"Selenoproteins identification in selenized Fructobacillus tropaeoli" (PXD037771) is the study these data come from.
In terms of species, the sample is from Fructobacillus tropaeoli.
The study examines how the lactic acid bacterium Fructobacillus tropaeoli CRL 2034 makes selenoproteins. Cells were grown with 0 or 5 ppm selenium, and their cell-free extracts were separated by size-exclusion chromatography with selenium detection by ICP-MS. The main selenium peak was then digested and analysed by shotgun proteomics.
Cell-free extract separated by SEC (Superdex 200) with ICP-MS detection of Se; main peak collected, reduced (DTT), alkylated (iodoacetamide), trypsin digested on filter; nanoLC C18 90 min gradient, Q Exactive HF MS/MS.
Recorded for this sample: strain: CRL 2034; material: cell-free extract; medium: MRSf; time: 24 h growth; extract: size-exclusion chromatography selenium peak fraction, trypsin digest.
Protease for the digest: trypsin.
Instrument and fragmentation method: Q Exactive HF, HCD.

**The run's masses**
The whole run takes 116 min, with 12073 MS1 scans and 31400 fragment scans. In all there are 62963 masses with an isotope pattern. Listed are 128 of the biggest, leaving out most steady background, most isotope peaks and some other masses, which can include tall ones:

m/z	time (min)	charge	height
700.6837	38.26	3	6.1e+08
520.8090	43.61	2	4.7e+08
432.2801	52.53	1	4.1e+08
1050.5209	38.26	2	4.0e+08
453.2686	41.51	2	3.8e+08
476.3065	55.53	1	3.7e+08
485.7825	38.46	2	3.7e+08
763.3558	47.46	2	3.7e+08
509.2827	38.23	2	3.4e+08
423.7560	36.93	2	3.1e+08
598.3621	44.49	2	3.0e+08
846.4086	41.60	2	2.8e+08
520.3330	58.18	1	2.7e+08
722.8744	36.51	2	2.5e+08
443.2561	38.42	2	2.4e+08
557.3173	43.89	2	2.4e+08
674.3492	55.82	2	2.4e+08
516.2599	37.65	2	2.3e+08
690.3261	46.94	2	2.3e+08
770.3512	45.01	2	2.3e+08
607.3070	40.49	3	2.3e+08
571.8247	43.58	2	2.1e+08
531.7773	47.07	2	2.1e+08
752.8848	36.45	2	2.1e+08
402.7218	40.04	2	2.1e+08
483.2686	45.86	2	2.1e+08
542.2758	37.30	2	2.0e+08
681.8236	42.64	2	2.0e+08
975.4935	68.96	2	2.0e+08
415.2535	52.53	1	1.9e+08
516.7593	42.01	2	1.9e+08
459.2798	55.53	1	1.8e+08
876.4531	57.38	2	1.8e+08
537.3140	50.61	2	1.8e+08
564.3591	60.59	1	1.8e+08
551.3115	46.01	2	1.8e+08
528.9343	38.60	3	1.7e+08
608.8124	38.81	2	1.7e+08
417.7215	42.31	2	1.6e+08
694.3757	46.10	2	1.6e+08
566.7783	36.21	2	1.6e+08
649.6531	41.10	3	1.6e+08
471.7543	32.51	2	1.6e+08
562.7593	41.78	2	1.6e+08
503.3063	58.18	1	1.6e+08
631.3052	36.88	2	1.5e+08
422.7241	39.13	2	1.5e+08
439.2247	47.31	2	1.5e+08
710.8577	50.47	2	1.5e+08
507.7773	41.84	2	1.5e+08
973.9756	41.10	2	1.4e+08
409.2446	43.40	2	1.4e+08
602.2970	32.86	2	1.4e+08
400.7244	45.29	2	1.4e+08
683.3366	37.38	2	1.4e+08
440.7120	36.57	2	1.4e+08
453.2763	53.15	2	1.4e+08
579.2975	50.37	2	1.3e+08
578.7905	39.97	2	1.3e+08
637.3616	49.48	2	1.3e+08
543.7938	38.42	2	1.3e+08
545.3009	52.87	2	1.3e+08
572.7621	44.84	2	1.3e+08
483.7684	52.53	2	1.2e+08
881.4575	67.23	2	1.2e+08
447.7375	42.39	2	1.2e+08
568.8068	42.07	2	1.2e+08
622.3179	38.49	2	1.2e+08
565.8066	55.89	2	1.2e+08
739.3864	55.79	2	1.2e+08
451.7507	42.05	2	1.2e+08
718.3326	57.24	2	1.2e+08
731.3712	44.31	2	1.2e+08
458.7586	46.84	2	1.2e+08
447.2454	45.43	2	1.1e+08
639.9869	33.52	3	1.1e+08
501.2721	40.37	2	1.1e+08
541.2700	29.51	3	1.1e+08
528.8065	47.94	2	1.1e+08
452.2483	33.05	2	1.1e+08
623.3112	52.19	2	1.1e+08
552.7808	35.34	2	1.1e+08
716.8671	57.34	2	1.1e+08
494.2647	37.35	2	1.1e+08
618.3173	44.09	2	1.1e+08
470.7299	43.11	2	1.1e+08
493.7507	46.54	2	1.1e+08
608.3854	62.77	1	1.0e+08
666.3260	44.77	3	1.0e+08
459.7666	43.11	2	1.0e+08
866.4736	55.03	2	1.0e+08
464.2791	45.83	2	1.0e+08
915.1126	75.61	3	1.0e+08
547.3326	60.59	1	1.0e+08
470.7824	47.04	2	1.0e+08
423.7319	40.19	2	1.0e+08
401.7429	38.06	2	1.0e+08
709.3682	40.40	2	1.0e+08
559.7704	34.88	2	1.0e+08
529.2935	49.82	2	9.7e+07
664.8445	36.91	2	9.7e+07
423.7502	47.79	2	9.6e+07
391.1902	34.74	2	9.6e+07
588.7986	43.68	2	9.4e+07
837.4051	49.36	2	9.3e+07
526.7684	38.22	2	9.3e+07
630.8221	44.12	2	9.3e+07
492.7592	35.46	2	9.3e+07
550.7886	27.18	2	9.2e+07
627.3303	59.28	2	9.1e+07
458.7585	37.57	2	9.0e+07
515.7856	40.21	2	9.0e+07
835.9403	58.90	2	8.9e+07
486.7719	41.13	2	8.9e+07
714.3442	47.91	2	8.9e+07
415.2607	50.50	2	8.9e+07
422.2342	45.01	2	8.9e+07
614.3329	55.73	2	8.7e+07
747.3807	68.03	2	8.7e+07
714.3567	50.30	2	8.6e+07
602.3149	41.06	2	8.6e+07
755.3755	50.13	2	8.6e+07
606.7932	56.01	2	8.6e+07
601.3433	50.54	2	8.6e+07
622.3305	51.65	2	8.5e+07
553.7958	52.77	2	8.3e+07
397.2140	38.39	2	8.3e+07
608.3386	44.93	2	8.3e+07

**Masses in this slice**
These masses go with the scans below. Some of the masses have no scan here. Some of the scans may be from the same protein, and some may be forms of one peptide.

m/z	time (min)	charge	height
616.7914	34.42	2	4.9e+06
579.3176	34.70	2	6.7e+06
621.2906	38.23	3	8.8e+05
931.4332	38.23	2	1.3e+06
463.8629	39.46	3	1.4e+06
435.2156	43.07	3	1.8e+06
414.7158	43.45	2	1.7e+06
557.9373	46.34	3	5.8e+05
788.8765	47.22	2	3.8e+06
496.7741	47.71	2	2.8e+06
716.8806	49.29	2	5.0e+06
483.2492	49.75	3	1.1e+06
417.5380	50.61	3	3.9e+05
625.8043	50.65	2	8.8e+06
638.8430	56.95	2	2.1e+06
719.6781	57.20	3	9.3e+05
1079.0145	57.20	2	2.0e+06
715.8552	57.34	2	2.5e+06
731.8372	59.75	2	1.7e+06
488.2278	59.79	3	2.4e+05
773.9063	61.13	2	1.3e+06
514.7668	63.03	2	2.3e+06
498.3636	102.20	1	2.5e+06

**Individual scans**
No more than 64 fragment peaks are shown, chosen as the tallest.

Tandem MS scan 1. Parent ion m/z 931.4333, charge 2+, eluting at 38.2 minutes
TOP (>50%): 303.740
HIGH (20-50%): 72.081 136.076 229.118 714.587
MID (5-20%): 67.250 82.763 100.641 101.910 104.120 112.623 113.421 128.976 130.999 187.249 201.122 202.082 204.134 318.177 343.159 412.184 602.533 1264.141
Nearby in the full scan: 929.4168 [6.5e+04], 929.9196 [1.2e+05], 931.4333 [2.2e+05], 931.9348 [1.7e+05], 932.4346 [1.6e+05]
Matches:
  VENSYSATNVNTTYNGK 0.90
Protein: Peptide ABC transporter ATPase (FTRO_0050440, A0A3F3GZX4)
Annotated peaks:
72.081 imm(V)
229.118 b2
136.076 imm(Y)
318.177 y3
412.184 b4-H2O
204.134 y2
201.122 a2
343.159 b3

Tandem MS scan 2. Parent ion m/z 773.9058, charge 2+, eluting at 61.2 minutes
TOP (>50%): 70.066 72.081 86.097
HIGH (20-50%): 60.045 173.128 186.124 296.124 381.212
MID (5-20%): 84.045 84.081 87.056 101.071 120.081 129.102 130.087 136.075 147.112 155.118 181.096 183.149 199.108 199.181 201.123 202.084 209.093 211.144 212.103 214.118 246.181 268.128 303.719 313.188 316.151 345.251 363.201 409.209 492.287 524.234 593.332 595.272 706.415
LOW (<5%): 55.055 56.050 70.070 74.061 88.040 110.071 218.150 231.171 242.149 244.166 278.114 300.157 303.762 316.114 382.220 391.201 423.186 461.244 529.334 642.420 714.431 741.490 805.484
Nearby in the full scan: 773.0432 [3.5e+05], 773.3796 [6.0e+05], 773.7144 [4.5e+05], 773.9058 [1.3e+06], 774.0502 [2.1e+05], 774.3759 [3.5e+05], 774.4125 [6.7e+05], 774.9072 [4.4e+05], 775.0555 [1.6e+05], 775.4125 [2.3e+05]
Matches:
  EPSLDAEVITM[+15.9949]VVK 0.99
Protein: Histidine--tRNA ligase (hisS, A0ABN9YIN2)
Annotated peaks:
86.097 imm(L/I)
72.081 imm(V)
70.066 imm(P)
173.128 internal SL-CO
296.124 b3-H2O
60.045 imm(S)
316.151 internal SLD
147.112 y1
524.234 b5-H2O
201.123 internal SL
209.093 b2-H2O
409.209 b4-H2O
129.102 y1-H2O
199.108 a2
706.415 y6
84.081 imm(K-NH3)
593.332 y5
246.181 y2
595.272 b6-H2O
84.045 imm(E-H2O)
345.251 y3
492.287 y4
130.087 y1-NH3
741.490 y7-CH4SO
642.420 y6-CH4SO
300.157 internal LDA
805.484 y7
529.334 y5-CH4SO
316.114 internal DAE
74.061 imm(T)
88.040 imm(D)
461.244 internal VITM[+15.9949]

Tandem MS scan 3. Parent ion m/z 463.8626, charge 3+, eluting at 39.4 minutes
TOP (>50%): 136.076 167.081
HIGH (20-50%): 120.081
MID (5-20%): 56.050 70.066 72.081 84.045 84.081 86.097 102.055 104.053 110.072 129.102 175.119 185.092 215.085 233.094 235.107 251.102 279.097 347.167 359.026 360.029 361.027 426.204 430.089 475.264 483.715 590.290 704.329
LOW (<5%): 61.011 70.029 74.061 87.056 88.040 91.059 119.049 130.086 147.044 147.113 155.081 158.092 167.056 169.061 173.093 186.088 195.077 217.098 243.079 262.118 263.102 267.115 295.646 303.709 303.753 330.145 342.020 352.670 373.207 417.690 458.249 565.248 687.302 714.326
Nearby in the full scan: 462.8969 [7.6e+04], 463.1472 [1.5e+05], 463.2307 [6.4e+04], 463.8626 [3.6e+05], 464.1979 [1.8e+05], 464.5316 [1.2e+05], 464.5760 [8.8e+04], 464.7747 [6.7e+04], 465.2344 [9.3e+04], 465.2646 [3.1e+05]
Matches:
  EMYDFNDKGDR 0.99
Protein: Histidine--tRNA ligase (hisS, A0ABN9YIN2)
Annotated peaks:
136.076 imm(Y)
120.081 imm(F)
175.119 y1
235.107 internal DF-CO
233.094 a2
347.167 y3
279.097 internal YD
84.045 imm(E-H2O)
475.264 y4
84.081 imm(K-NH3)
426.204 y7++
104.053 imm(M)
102.055 a1
483.715 y8++
590.290 y5
251.102 internal YD-CO
704.329 y6
88.040 imm(D)
87.056 imm(N)
352.670 y6++
263.102 internal DF
243.079 b2-H2O
262.118 internal FN
565.248 y9++
330.145 y3-NH3
417.690 y7-NH3++
158.092 y1-NH3
687.302 y6-NH3
295.646 y5++

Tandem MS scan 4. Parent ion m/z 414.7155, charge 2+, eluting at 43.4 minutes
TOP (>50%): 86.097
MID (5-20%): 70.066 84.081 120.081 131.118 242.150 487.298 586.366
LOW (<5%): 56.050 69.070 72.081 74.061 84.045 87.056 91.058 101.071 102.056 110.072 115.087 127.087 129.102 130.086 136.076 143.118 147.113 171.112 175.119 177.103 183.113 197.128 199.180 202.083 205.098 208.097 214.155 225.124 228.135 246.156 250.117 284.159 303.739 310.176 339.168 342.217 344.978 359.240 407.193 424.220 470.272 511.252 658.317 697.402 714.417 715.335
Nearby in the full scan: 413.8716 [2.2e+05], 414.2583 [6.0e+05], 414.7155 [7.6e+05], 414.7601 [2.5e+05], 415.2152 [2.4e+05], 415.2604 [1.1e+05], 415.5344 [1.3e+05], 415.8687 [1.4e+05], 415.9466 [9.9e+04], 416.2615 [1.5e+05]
Matches:
  LGFSNYK 0.99
Protein: Peptide ABC transporter ATPase (FTRO_0050440, A0A3F3GZX4)
Annotated peaks:
86.097 imm(L/I)
120.081 imm(F)
84.081 imm(K-NH3)
715.335 y6
129.102 y1-H2O
511.252 y4
310.176 y2
143.118 a2
171.112 b2
147.113 y1
658.317 y5
424.220 y3
87.056 imm(N)
136.076 imm(Y)
130.086 y1-NH3
202.083 internal SN
205.098 internal GF
177.103 internal GF-CO
407.193 y3-NH3

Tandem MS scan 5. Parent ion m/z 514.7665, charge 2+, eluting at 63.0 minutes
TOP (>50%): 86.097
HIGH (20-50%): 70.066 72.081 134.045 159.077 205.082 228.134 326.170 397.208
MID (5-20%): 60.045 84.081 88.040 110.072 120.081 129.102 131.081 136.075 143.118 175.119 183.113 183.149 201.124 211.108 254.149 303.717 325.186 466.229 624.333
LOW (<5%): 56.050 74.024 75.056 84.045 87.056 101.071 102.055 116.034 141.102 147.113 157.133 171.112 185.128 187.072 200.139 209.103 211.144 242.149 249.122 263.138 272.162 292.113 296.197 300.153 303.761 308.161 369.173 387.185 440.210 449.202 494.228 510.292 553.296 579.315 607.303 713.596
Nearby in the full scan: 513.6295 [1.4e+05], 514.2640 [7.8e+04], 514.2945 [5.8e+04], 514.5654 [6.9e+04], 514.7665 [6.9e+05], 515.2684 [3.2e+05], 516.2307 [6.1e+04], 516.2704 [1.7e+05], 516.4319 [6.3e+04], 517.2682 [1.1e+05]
Matches:
  LNPIDALSAD 0.99
Protein: Peptide ABC transporter ATPase (FTRO_0050440, A0A3F3GZX4)
Annotated peaks:
86.097 imm(L/I)
70.066 imm(P)
134.045 y1
159.077 internal SA
228.134 b2
205.082 y2
326.170 internal PID
397.208 internal PIDA
131.081 internal SA-CO
183.149 internal PI-CO
183.113 internal LS-H2O
60.045 imm(S)
211.108 b2-NH3
88.040 imm(D)
201.124 internal LS
325.186 b3
624.333 b6
254.149 internal ALS-H2O
200.139 a2
292.113 y3
116.034 y1-H2O
211.144 internal PI
510.292 internal PIDAL
607.303 b6-NH3
272.162 internal ALS
300.153 internal IDA
387.185 y4-H2O
187.072 y2-H2O
308.161 b3-NH3
185.128 internal AL
553.296 b5
440.210 internal NPID
87.056 imm(N)
157.133 internal AL-CO

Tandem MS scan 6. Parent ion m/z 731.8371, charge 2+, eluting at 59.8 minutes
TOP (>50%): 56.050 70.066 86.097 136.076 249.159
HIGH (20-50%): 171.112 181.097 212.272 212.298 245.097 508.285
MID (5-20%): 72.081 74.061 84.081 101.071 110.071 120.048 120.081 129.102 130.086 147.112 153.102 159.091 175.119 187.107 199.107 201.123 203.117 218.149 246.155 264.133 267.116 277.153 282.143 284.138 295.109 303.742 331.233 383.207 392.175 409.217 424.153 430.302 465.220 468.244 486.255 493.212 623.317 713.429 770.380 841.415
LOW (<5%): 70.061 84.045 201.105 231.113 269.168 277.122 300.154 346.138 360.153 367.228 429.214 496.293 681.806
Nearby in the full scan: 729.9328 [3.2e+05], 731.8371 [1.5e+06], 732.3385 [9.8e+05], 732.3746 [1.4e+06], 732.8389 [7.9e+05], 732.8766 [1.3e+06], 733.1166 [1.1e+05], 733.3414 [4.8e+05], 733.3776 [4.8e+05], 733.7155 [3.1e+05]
Matches:
  TPM[+15.9949]FEAFDVYAR 0.99
Protein: Histidine--tRNA ligase (hisS, A0ABN9YIN2)
Annotated peaks:
136.076 imm(Y)
70.066 imm(P)
171.112 a2
245.097 internal PM[+15.9949]
508.285 y4
181.097 b2-H2O
120.081 imm(F)
72.081 imm(V)
74.061 a1
267.116 internal M[+15.9949]F-CO
175.119 y1
199.107 b2
282.143 b3-CH4SO
623.317 y5
409.217 y3
770.380 y6
295.109 internal M[+15.9949]F
246.155 y2
841.415 y7
493.212 b4
424.153 internal M[+15.9949]FE
346.138 b3
84.045 imm(E-H2O)
429.214 b4-CH4SO

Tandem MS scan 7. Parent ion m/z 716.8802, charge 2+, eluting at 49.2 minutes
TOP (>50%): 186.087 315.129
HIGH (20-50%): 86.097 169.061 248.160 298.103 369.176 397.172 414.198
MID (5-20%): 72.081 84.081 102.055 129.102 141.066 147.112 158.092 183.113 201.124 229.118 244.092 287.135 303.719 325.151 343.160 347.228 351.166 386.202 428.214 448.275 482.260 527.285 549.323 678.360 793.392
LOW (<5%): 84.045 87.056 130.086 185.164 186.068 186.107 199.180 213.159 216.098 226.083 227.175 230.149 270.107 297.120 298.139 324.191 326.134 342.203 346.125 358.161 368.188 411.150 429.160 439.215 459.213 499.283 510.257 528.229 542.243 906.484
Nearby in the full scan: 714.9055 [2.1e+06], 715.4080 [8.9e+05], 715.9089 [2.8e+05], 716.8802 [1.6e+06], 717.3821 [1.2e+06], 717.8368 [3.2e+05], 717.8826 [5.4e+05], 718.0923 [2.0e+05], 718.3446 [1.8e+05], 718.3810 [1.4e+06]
Matches:
  ANEVLLDETTVTK 0.99
Protein: Peptide ABC transporter ATPase (FTRO_0050440, A0A3F3GZX4)
Annotated peaks:
315.129 b3
186.087 b2
86.097 imm(L/I)
169.061 b2-NH3
414.198 b4
298.103 b3-NH3
397.172 b4-NH3
248.160 y2
244.092 internal NE
72.081 imm(V)
229.118 internal EV
343.160 internal NEV
448.275 y4
201.124 internal TV
147.112 y1
347.228 y3
549.323 y5
793.392 y7
386.202 a4
102.055 imm(E)
678.360 y6
287.135 a3
158.092 a2
527.285 b5
84.081 imm(K-NH3)
325.151 internal NEV-H2O
183.113 internal TV-H2O
129.102 y1-H2O
130.086 y1-NH3
342.203 internal EVL
297.120 b3-H2O
216.098 internal NE-CO
199.180 internal LL-CO
213.159 internal VL
230.149 y2-H2O
185.164 internal VL-CO
906.484 y8
84.045 imm(E-H2O)
324.191 internal EVL-H2O
499.283 a5
346.125 internal DET
87.056 imm(N)
227.175 internal LL
358.161 internal LDE
510.257 b5-NH3
226.083 internal NE-H2O

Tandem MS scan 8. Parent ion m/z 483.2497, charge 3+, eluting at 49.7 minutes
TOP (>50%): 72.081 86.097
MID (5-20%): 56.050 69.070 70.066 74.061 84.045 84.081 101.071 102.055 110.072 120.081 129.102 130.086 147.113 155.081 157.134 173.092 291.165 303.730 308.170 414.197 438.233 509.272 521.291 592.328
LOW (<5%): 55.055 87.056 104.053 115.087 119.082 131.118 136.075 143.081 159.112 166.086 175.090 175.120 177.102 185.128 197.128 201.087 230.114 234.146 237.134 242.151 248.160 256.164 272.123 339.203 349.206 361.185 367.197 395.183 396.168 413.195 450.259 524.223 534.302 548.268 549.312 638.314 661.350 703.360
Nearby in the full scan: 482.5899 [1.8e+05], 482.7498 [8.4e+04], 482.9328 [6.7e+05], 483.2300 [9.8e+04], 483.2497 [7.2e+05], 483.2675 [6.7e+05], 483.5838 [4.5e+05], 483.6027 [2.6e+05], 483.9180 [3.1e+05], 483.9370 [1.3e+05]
Matches:
  QFHQIGVEAFGSK 0.99
Protein: Histidine--tRNA ligase (hisS, A0ABN9YIN2)
Annotated peaks:
86.097 imm(L/I)
72.081 imm(V)
120.081 imm(F)
74.061 y1++
129.102 y1-H2O
84.045 imm(E-H2O)
110.072 imm(H)
101.071 a1
84.081 imm(K-NH3)
438.233 y4
147.113 y1
291.165 y3
102.055 imm(E)
509.272 y5
130.086 y1-NH3
638.314 y6
524.223 b4-NH3
413.195 b3
242.151 internal QI
234.146 y2
395.183 b3-H2O
396.168 b3-NH3
Likely interfering peptide: EAAIAAVTQAATTTK, 3+, precursor 482.93. Ions: b2 201.087, y2 248.160, b3 272.123, y3 349.206, y4 450.259, y5 521.291, y6 592.328

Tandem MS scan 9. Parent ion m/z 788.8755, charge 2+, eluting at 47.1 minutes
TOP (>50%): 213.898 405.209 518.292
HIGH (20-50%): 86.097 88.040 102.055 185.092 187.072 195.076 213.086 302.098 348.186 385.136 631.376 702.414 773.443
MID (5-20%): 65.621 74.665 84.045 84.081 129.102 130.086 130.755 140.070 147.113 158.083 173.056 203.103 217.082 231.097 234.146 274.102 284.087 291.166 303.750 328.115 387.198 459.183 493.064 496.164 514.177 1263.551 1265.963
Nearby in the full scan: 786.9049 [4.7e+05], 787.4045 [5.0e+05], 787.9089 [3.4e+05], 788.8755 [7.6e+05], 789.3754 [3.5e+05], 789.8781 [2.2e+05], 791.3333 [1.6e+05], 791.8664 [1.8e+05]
Matches:
  ETDGESNAAALLGGGSK 0.99
Protein: Peptide ABC transporter ATPase (FTRO_0050440, A0A3F3GZX4)
Annotated peaks:
405.209 y5
518.292 y6
631.376 y7
187.072 internal GE
213.086 b2-H2O
385.136 b4-H2O
86.097 imm(L/I)
702.414 y8
102.055 a1
302.098 internal DGE
88.040 imm(D)
348.186 y4
328.115 b3-H2O
203.103 a2
129.102 y1-H2O
274.102 internal TDG
147.113 y1
514.177 b5-H2O
173.056 internal DG
84.045 imm(E-H2O)
291.166 y3
284.087 internal DGE-H2O
84.081 imm(K-NH3)
231.097 b2
217.082 internal TD
387.198 y5-H2O
234.146 y2
130.086 y1-NH3

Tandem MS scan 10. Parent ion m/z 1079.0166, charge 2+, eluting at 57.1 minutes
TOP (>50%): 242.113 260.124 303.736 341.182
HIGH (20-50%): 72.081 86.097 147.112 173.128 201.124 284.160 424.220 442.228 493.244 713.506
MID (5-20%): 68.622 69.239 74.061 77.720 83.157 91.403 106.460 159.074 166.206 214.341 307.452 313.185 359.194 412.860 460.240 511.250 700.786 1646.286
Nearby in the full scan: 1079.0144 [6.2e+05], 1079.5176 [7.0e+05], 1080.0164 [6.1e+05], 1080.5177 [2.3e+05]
Matches:
  SATVTSLTNWTSEDTTDSIK 0.90
Protein: a variant or close relative of Peptide ABC transporter ATPase (FTRO_0050440, A0A3F3GZX4)
Annotated peaks:
242.113 b3-H2O
341.182 b4-H2O
260.124 b3
72.081 imm(V)
147.112 y1
201.124 internal TV
442.228 b5-H2O
86.097 imm(L/I)
173.128 internal TV-CO
159.074 b2
74.061 imm(T)
460.240 b5
359.194 b4

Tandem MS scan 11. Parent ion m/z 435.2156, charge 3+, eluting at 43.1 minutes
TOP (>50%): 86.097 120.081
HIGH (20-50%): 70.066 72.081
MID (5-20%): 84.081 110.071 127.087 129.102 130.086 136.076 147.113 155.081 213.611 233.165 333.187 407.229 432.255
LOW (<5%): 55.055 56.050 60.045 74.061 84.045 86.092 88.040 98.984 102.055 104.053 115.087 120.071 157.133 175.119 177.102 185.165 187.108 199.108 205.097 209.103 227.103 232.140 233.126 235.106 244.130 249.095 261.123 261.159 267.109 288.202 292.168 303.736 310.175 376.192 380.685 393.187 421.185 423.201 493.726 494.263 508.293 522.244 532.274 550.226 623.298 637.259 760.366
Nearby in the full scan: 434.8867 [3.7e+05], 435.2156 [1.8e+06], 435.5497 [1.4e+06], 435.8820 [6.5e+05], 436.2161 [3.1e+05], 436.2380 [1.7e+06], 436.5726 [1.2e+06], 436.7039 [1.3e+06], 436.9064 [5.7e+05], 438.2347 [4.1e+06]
Matches:
  LFGPEHESPYK 0.99
Protein: Histidine--tRNA ligase (hisS, A0ABN9YIN2)
Annotated peaks:
86.097 imm(L/I)
120.081 imm(F)
70.066 imm(P)
147.113 y1
233.165 a2
129.102 y1-H2O
84.081 imm(K-NH3)
130.086 y1-NH3
110.071 imm(H)
127.087 internal GP-CO
136.076 imm(Y)
155.081 internal GP
407.229 y3
494.263 y4
310.175 y2
102.055 imm(E)
267.109 internal EH
261.159 b2
227.103 internal PE
84.045 imm(E-H2O)
205.097 internal FG
199.108 internal PE-CO
760.366 y6
177.102 internal FG-CO
522.244 y9++
74.061 y1++
623.298 y5
261.123 internal PY
421.185 internal GPEH
233.126 internal PY-CO
380.685 y6++
292.168 y2-H2O
493.726 y8++
60.045 imm(S)

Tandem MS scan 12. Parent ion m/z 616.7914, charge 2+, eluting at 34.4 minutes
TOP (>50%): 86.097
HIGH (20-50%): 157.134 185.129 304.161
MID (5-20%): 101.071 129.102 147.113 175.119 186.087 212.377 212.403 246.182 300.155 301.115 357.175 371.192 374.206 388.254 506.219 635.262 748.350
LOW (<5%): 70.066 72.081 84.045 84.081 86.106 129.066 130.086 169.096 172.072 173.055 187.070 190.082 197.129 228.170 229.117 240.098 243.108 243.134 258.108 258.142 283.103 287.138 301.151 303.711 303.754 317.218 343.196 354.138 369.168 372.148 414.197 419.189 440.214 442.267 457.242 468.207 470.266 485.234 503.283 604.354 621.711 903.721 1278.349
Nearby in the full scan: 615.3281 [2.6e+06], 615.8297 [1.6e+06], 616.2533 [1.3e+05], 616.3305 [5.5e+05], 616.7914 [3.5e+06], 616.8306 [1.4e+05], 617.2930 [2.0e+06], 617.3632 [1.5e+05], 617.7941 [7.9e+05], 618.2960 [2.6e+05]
Matches:
  LADGQIESDER 0.99
Protein: Peptide ABC transporter ATPase (FTRO_0050440, A0A3F3GZX4)
Annotated peaks:
86.097 imm(L/I)
157.134 a2
304.161 y2
185.129 b2
300.155 b3
635.262 y5
371.192 internal QIE
101.071 imm(Q)
748.350 y6
506.219 y4
301.115 internal DGQ
175.119 y1
357.175 b4
186.087 internal GQ
485.234 b5
419.189 y3
84.045 imm(E-H2O)
414.197 internal DGQI
173.055 internal DG
187.070 internal AD
372.148 internal ADGQ
468.207 b5-NH3
457.242 a5
287.138 y2-NH3
243.134 internal IE

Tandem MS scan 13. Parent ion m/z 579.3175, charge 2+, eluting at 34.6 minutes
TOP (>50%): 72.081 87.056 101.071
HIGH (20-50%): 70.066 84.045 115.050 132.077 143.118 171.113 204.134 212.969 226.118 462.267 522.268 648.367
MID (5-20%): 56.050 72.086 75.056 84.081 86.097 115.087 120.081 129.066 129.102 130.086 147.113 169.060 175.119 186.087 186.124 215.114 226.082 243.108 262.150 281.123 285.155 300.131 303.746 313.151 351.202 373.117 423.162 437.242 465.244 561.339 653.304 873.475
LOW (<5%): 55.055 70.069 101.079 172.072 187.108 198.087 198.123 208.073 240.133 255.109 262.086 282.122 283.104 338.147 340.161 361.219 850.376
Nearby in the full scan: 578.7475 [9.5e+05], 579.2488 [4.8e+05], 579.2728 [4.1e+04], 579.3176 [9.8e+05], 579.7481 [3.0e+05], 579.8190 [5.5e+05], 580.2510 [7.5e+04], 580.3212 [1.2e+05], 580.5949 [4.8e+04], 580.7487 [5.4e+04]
Matches:
  VANPQSVTVSR 0.99
Protein: Peptide ABC transporter ATPase (FTRO_0050440, A0A3F3GZX4)
Annotated peaks:
72.081 imm(V)
101.071 imm(Q)
87.056 imm(N)
171.113 b2
70.066 imm(P)
648.367 y6
462.267 y4
143.118 a2
84.045 imm(Q-NH3)
437.242 y8++
285.155 b3
873.475 y8
262.150 y2
561.339 y5
175.119 y1
313.151 internal PQS
361.219 y3
340.161 internal NPQ

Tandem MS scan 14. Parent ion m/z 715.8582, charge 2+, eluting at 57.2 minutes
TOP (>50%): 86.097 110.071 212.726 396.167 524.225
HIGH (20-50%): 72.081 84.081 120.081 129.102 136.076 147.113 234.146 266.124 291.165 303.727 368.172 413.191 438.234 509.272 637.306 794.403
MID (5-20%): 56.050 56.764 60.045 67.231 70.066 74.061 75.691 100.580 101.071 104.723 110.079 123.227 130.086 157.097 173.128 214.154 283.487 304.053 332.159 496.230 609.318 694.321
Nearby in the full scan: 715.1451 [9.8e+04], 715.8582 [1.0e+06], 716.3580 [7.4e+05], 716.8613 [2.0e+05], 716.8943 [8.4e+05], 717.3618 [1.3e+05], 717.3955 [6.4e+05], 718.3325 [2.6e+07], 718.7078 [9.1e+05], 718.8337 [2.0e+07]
Compared with scan 8, the neutral mass is about 17.03 Da lighter. Recurring here: that scan's y1, y2, y3, y4 and y5. Shifted by that mass: that scan's b3 to 396.167.
Matches:
  [-17.0265]-QFHQIGVEAFGSK 0.99
Protein: Histidine--tRNA ligase (hisS, A0ABN9YIN2)
Annotated peaks:
110.071 imm(H)
396.167 b3
524.225 b4
86.097 imm(L/I)
147.113 y1
291.165 y3
120.081 imm(F)
72.081 imm(V)
368.172 a3
129.102 y1-H2O
413.191 internal FHQ
438.234 y4
234.146 y2
84.081 imm(K-NH3)
794.403 y8
266.124 internal HQ
509.272 y5
637.306 b5
496.230 a4
130.086 y1-NH3
101.071 imm(Q)
609.318 a5
60.045 imm(S)
157.097 internal GV

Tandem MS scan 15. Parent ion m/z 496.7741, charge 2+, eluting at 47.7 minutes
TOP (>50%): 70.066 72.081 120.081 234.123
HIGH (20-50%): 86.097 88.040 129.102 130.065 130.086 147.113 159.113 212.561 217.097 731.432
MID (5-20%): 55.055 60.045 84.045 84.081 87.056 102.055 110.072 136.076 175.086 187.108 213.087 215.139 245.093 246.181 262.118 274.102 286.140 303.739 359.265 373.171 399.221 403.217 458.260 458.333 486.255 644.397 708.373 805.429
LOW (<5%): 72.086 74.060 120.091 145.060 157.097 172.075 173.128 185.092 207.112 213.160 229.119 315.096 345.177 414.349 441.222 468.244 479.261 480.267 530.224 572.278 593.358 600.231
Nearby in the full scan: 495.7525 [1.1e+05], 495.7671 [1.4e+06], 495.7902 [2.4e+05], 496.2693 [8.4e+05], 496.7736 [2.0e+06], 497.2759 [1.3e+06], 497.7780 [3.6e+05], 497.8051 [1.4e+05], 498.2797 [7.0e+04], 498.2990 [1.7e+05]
Matches:
  NFSGEVLVK 0.99
Protein: Peptide ABC transporter ATPase (FTRO_0050440, A0A3F3GZX4)
Annotated peaks:
234.123 a2
72.081 imm(V)
120.081 imm(F)
86.097 imm(L/I)
147.113 y1
731.432 y7
129.102 y1-H2O
130.086 y1-NH3
246.181 y2
262.118 b2
245.093 b2-NH3
359.265 y3
373.171 internal SGEV
87.056 a1
84.081 imm(K-NH3)
644.397 y6
274.102 internal SGE
458.333 y4
286.140 internal GEV
102.055 imm(E)
60.045 imm(S)
399.221 internal GEVL
84.045 imm(E-H2O)
213.160 internal VL
229.119 internal EV
145.060 internal SG

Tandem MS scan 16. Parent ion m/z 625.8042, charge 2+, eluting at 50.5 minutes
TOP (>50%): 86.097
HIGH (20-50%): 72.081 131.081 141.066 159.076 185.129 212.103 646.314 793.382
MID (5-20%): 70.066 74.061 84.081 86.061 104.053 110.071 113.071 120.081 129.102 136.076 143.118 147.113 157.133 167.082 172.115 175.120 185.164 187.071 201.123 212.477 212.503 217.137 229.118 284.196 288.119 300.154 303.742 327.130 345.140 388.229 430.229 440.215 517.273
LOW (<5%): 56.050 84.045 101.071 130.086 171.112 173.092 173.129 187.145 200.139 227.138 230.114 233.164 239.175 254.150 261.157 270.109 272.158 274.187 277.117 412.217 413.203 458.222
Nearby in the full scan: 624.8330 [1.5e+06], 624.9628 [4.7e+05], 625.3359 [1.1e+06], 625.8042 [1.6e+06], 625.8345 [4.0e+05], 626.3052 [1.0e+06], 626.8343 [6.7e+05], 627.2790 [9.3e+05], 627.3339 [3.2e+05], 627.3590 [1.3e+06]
Matches:
  GTADLFEENVR 0.99
Protein: Histidine--tRNA ligase (hisS, A0ABN9YIN2)
Annotated peaks:
86.097 imm(L/I)
72.081 imm(V)
159.076 b2
646.314 y5
212.103 b3-H2O
141.066 b2-H2O
131.081 a2
793.382 y6
175.120 y1
345.140 b4
517.273 y4
120.081 imm(F)
388.229 y3
74.061 imm(T)
440.215 b5-H2O
327.130 b4-H2O
201.123 internal DL-CO
229.118 internal DL
288.119 internal TAD
300.154 internal ADL
430.229 a5
187.071 internal AD
274.187 y2
261.157 internal LF
458.222 b5
277.117 internal FE
233.164 internal LF-CO
230.114 b3
84.045 imm(E-H2O)
173.092 internal TA
270.109 internal TAD-H2O

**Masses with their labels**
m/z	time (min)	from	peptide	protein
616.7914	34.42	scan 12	LADGQIESDER	Peptide ABC transporter ATPase (A0A3F3GZX4)
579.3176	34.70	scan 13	VANPQSVTVSR	Peptide ABC transporter ATPase (A0A3F3GZX4)
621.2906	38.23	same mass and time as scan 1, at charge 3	VENSYSATNVNTTYNGK	Peptide ABC transporter ATPase (A0A3F3GZX4)
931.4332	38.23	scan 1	VENSYSATNVNTTYNGK	Peptide ABC transporter ATPase (A0A3F3GZX4)
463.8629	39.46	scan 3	EMYDFNDKGDR	hisS
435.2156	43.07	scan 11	LFGPEHESPYK	hisS
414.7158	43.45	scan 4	LGFSNYK	Peptide ABC transporter ATPase (A0A3F3GZX4)
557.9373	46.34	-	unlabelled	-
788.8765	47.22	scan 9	ETDGESNAAALLGGGSK	Peptide ABC transporter ATPase (A0A3F3GZX4)
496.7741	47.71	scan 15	NFSGEVLVK	Peptide ABC transporter ATPase (A0A3F3GZX4)
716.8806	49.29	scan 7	ANEVLLDETTVTK	Peptide ABC transporter ATPase (A0A3F3GZX4)
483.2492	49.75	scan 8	QFHQIGVEAFGSK	hisS
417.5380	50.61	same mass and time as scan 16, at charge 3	GTADLFEENVR	hisS
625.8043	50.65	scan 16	GTADLFEENVR	hisS
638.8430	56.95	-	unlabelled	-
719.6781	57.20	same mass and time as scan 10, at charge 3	SATVTSLTNWTSEDTTDSIK	a variant or close relative of Peptide ABC transporter ATPase (A0A3F3GZX4)
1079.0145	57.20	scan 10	SATVTSLTNWTSEDTTDSIK	a variant or close relative of Peptide ABC transporter ATPase (A0A3F3GZX4)
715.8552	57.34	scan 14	[-17.0265]-QFHQIGVEAFGSK	hisS
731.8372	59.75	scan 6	TPM[+15.9949]FEAFDVYAR	hisS
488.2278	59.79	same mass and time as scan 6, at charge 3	TPM[+15.9949]FEAFDVYAR	hisS
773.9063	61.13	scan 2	EPSLDAEVITM[+15.9949]VVK	hisS
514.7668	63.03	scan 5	LNPIDALSAD	Peptide ABC transporter ATPase (A0A3F3GZX4)
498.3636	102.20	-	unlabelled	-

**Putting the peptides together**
- Scans 1, 4, 5, 7, 9, 10, 12, 13 and 15: 9 peptides of Peptide ABC transporter ATPase (FTRO_0050440, A0A3F3GZX4) or of its close relatives.
- Scans 2, 3, 6, 8, 11, 14 and 16: 6 peptides of Histidine--tRNA ligase (hisS, A0ABN9YIN2). These scans cover residues 22-32, 55-66, 78-88, 109-119 and 139-165 of its 445 residues.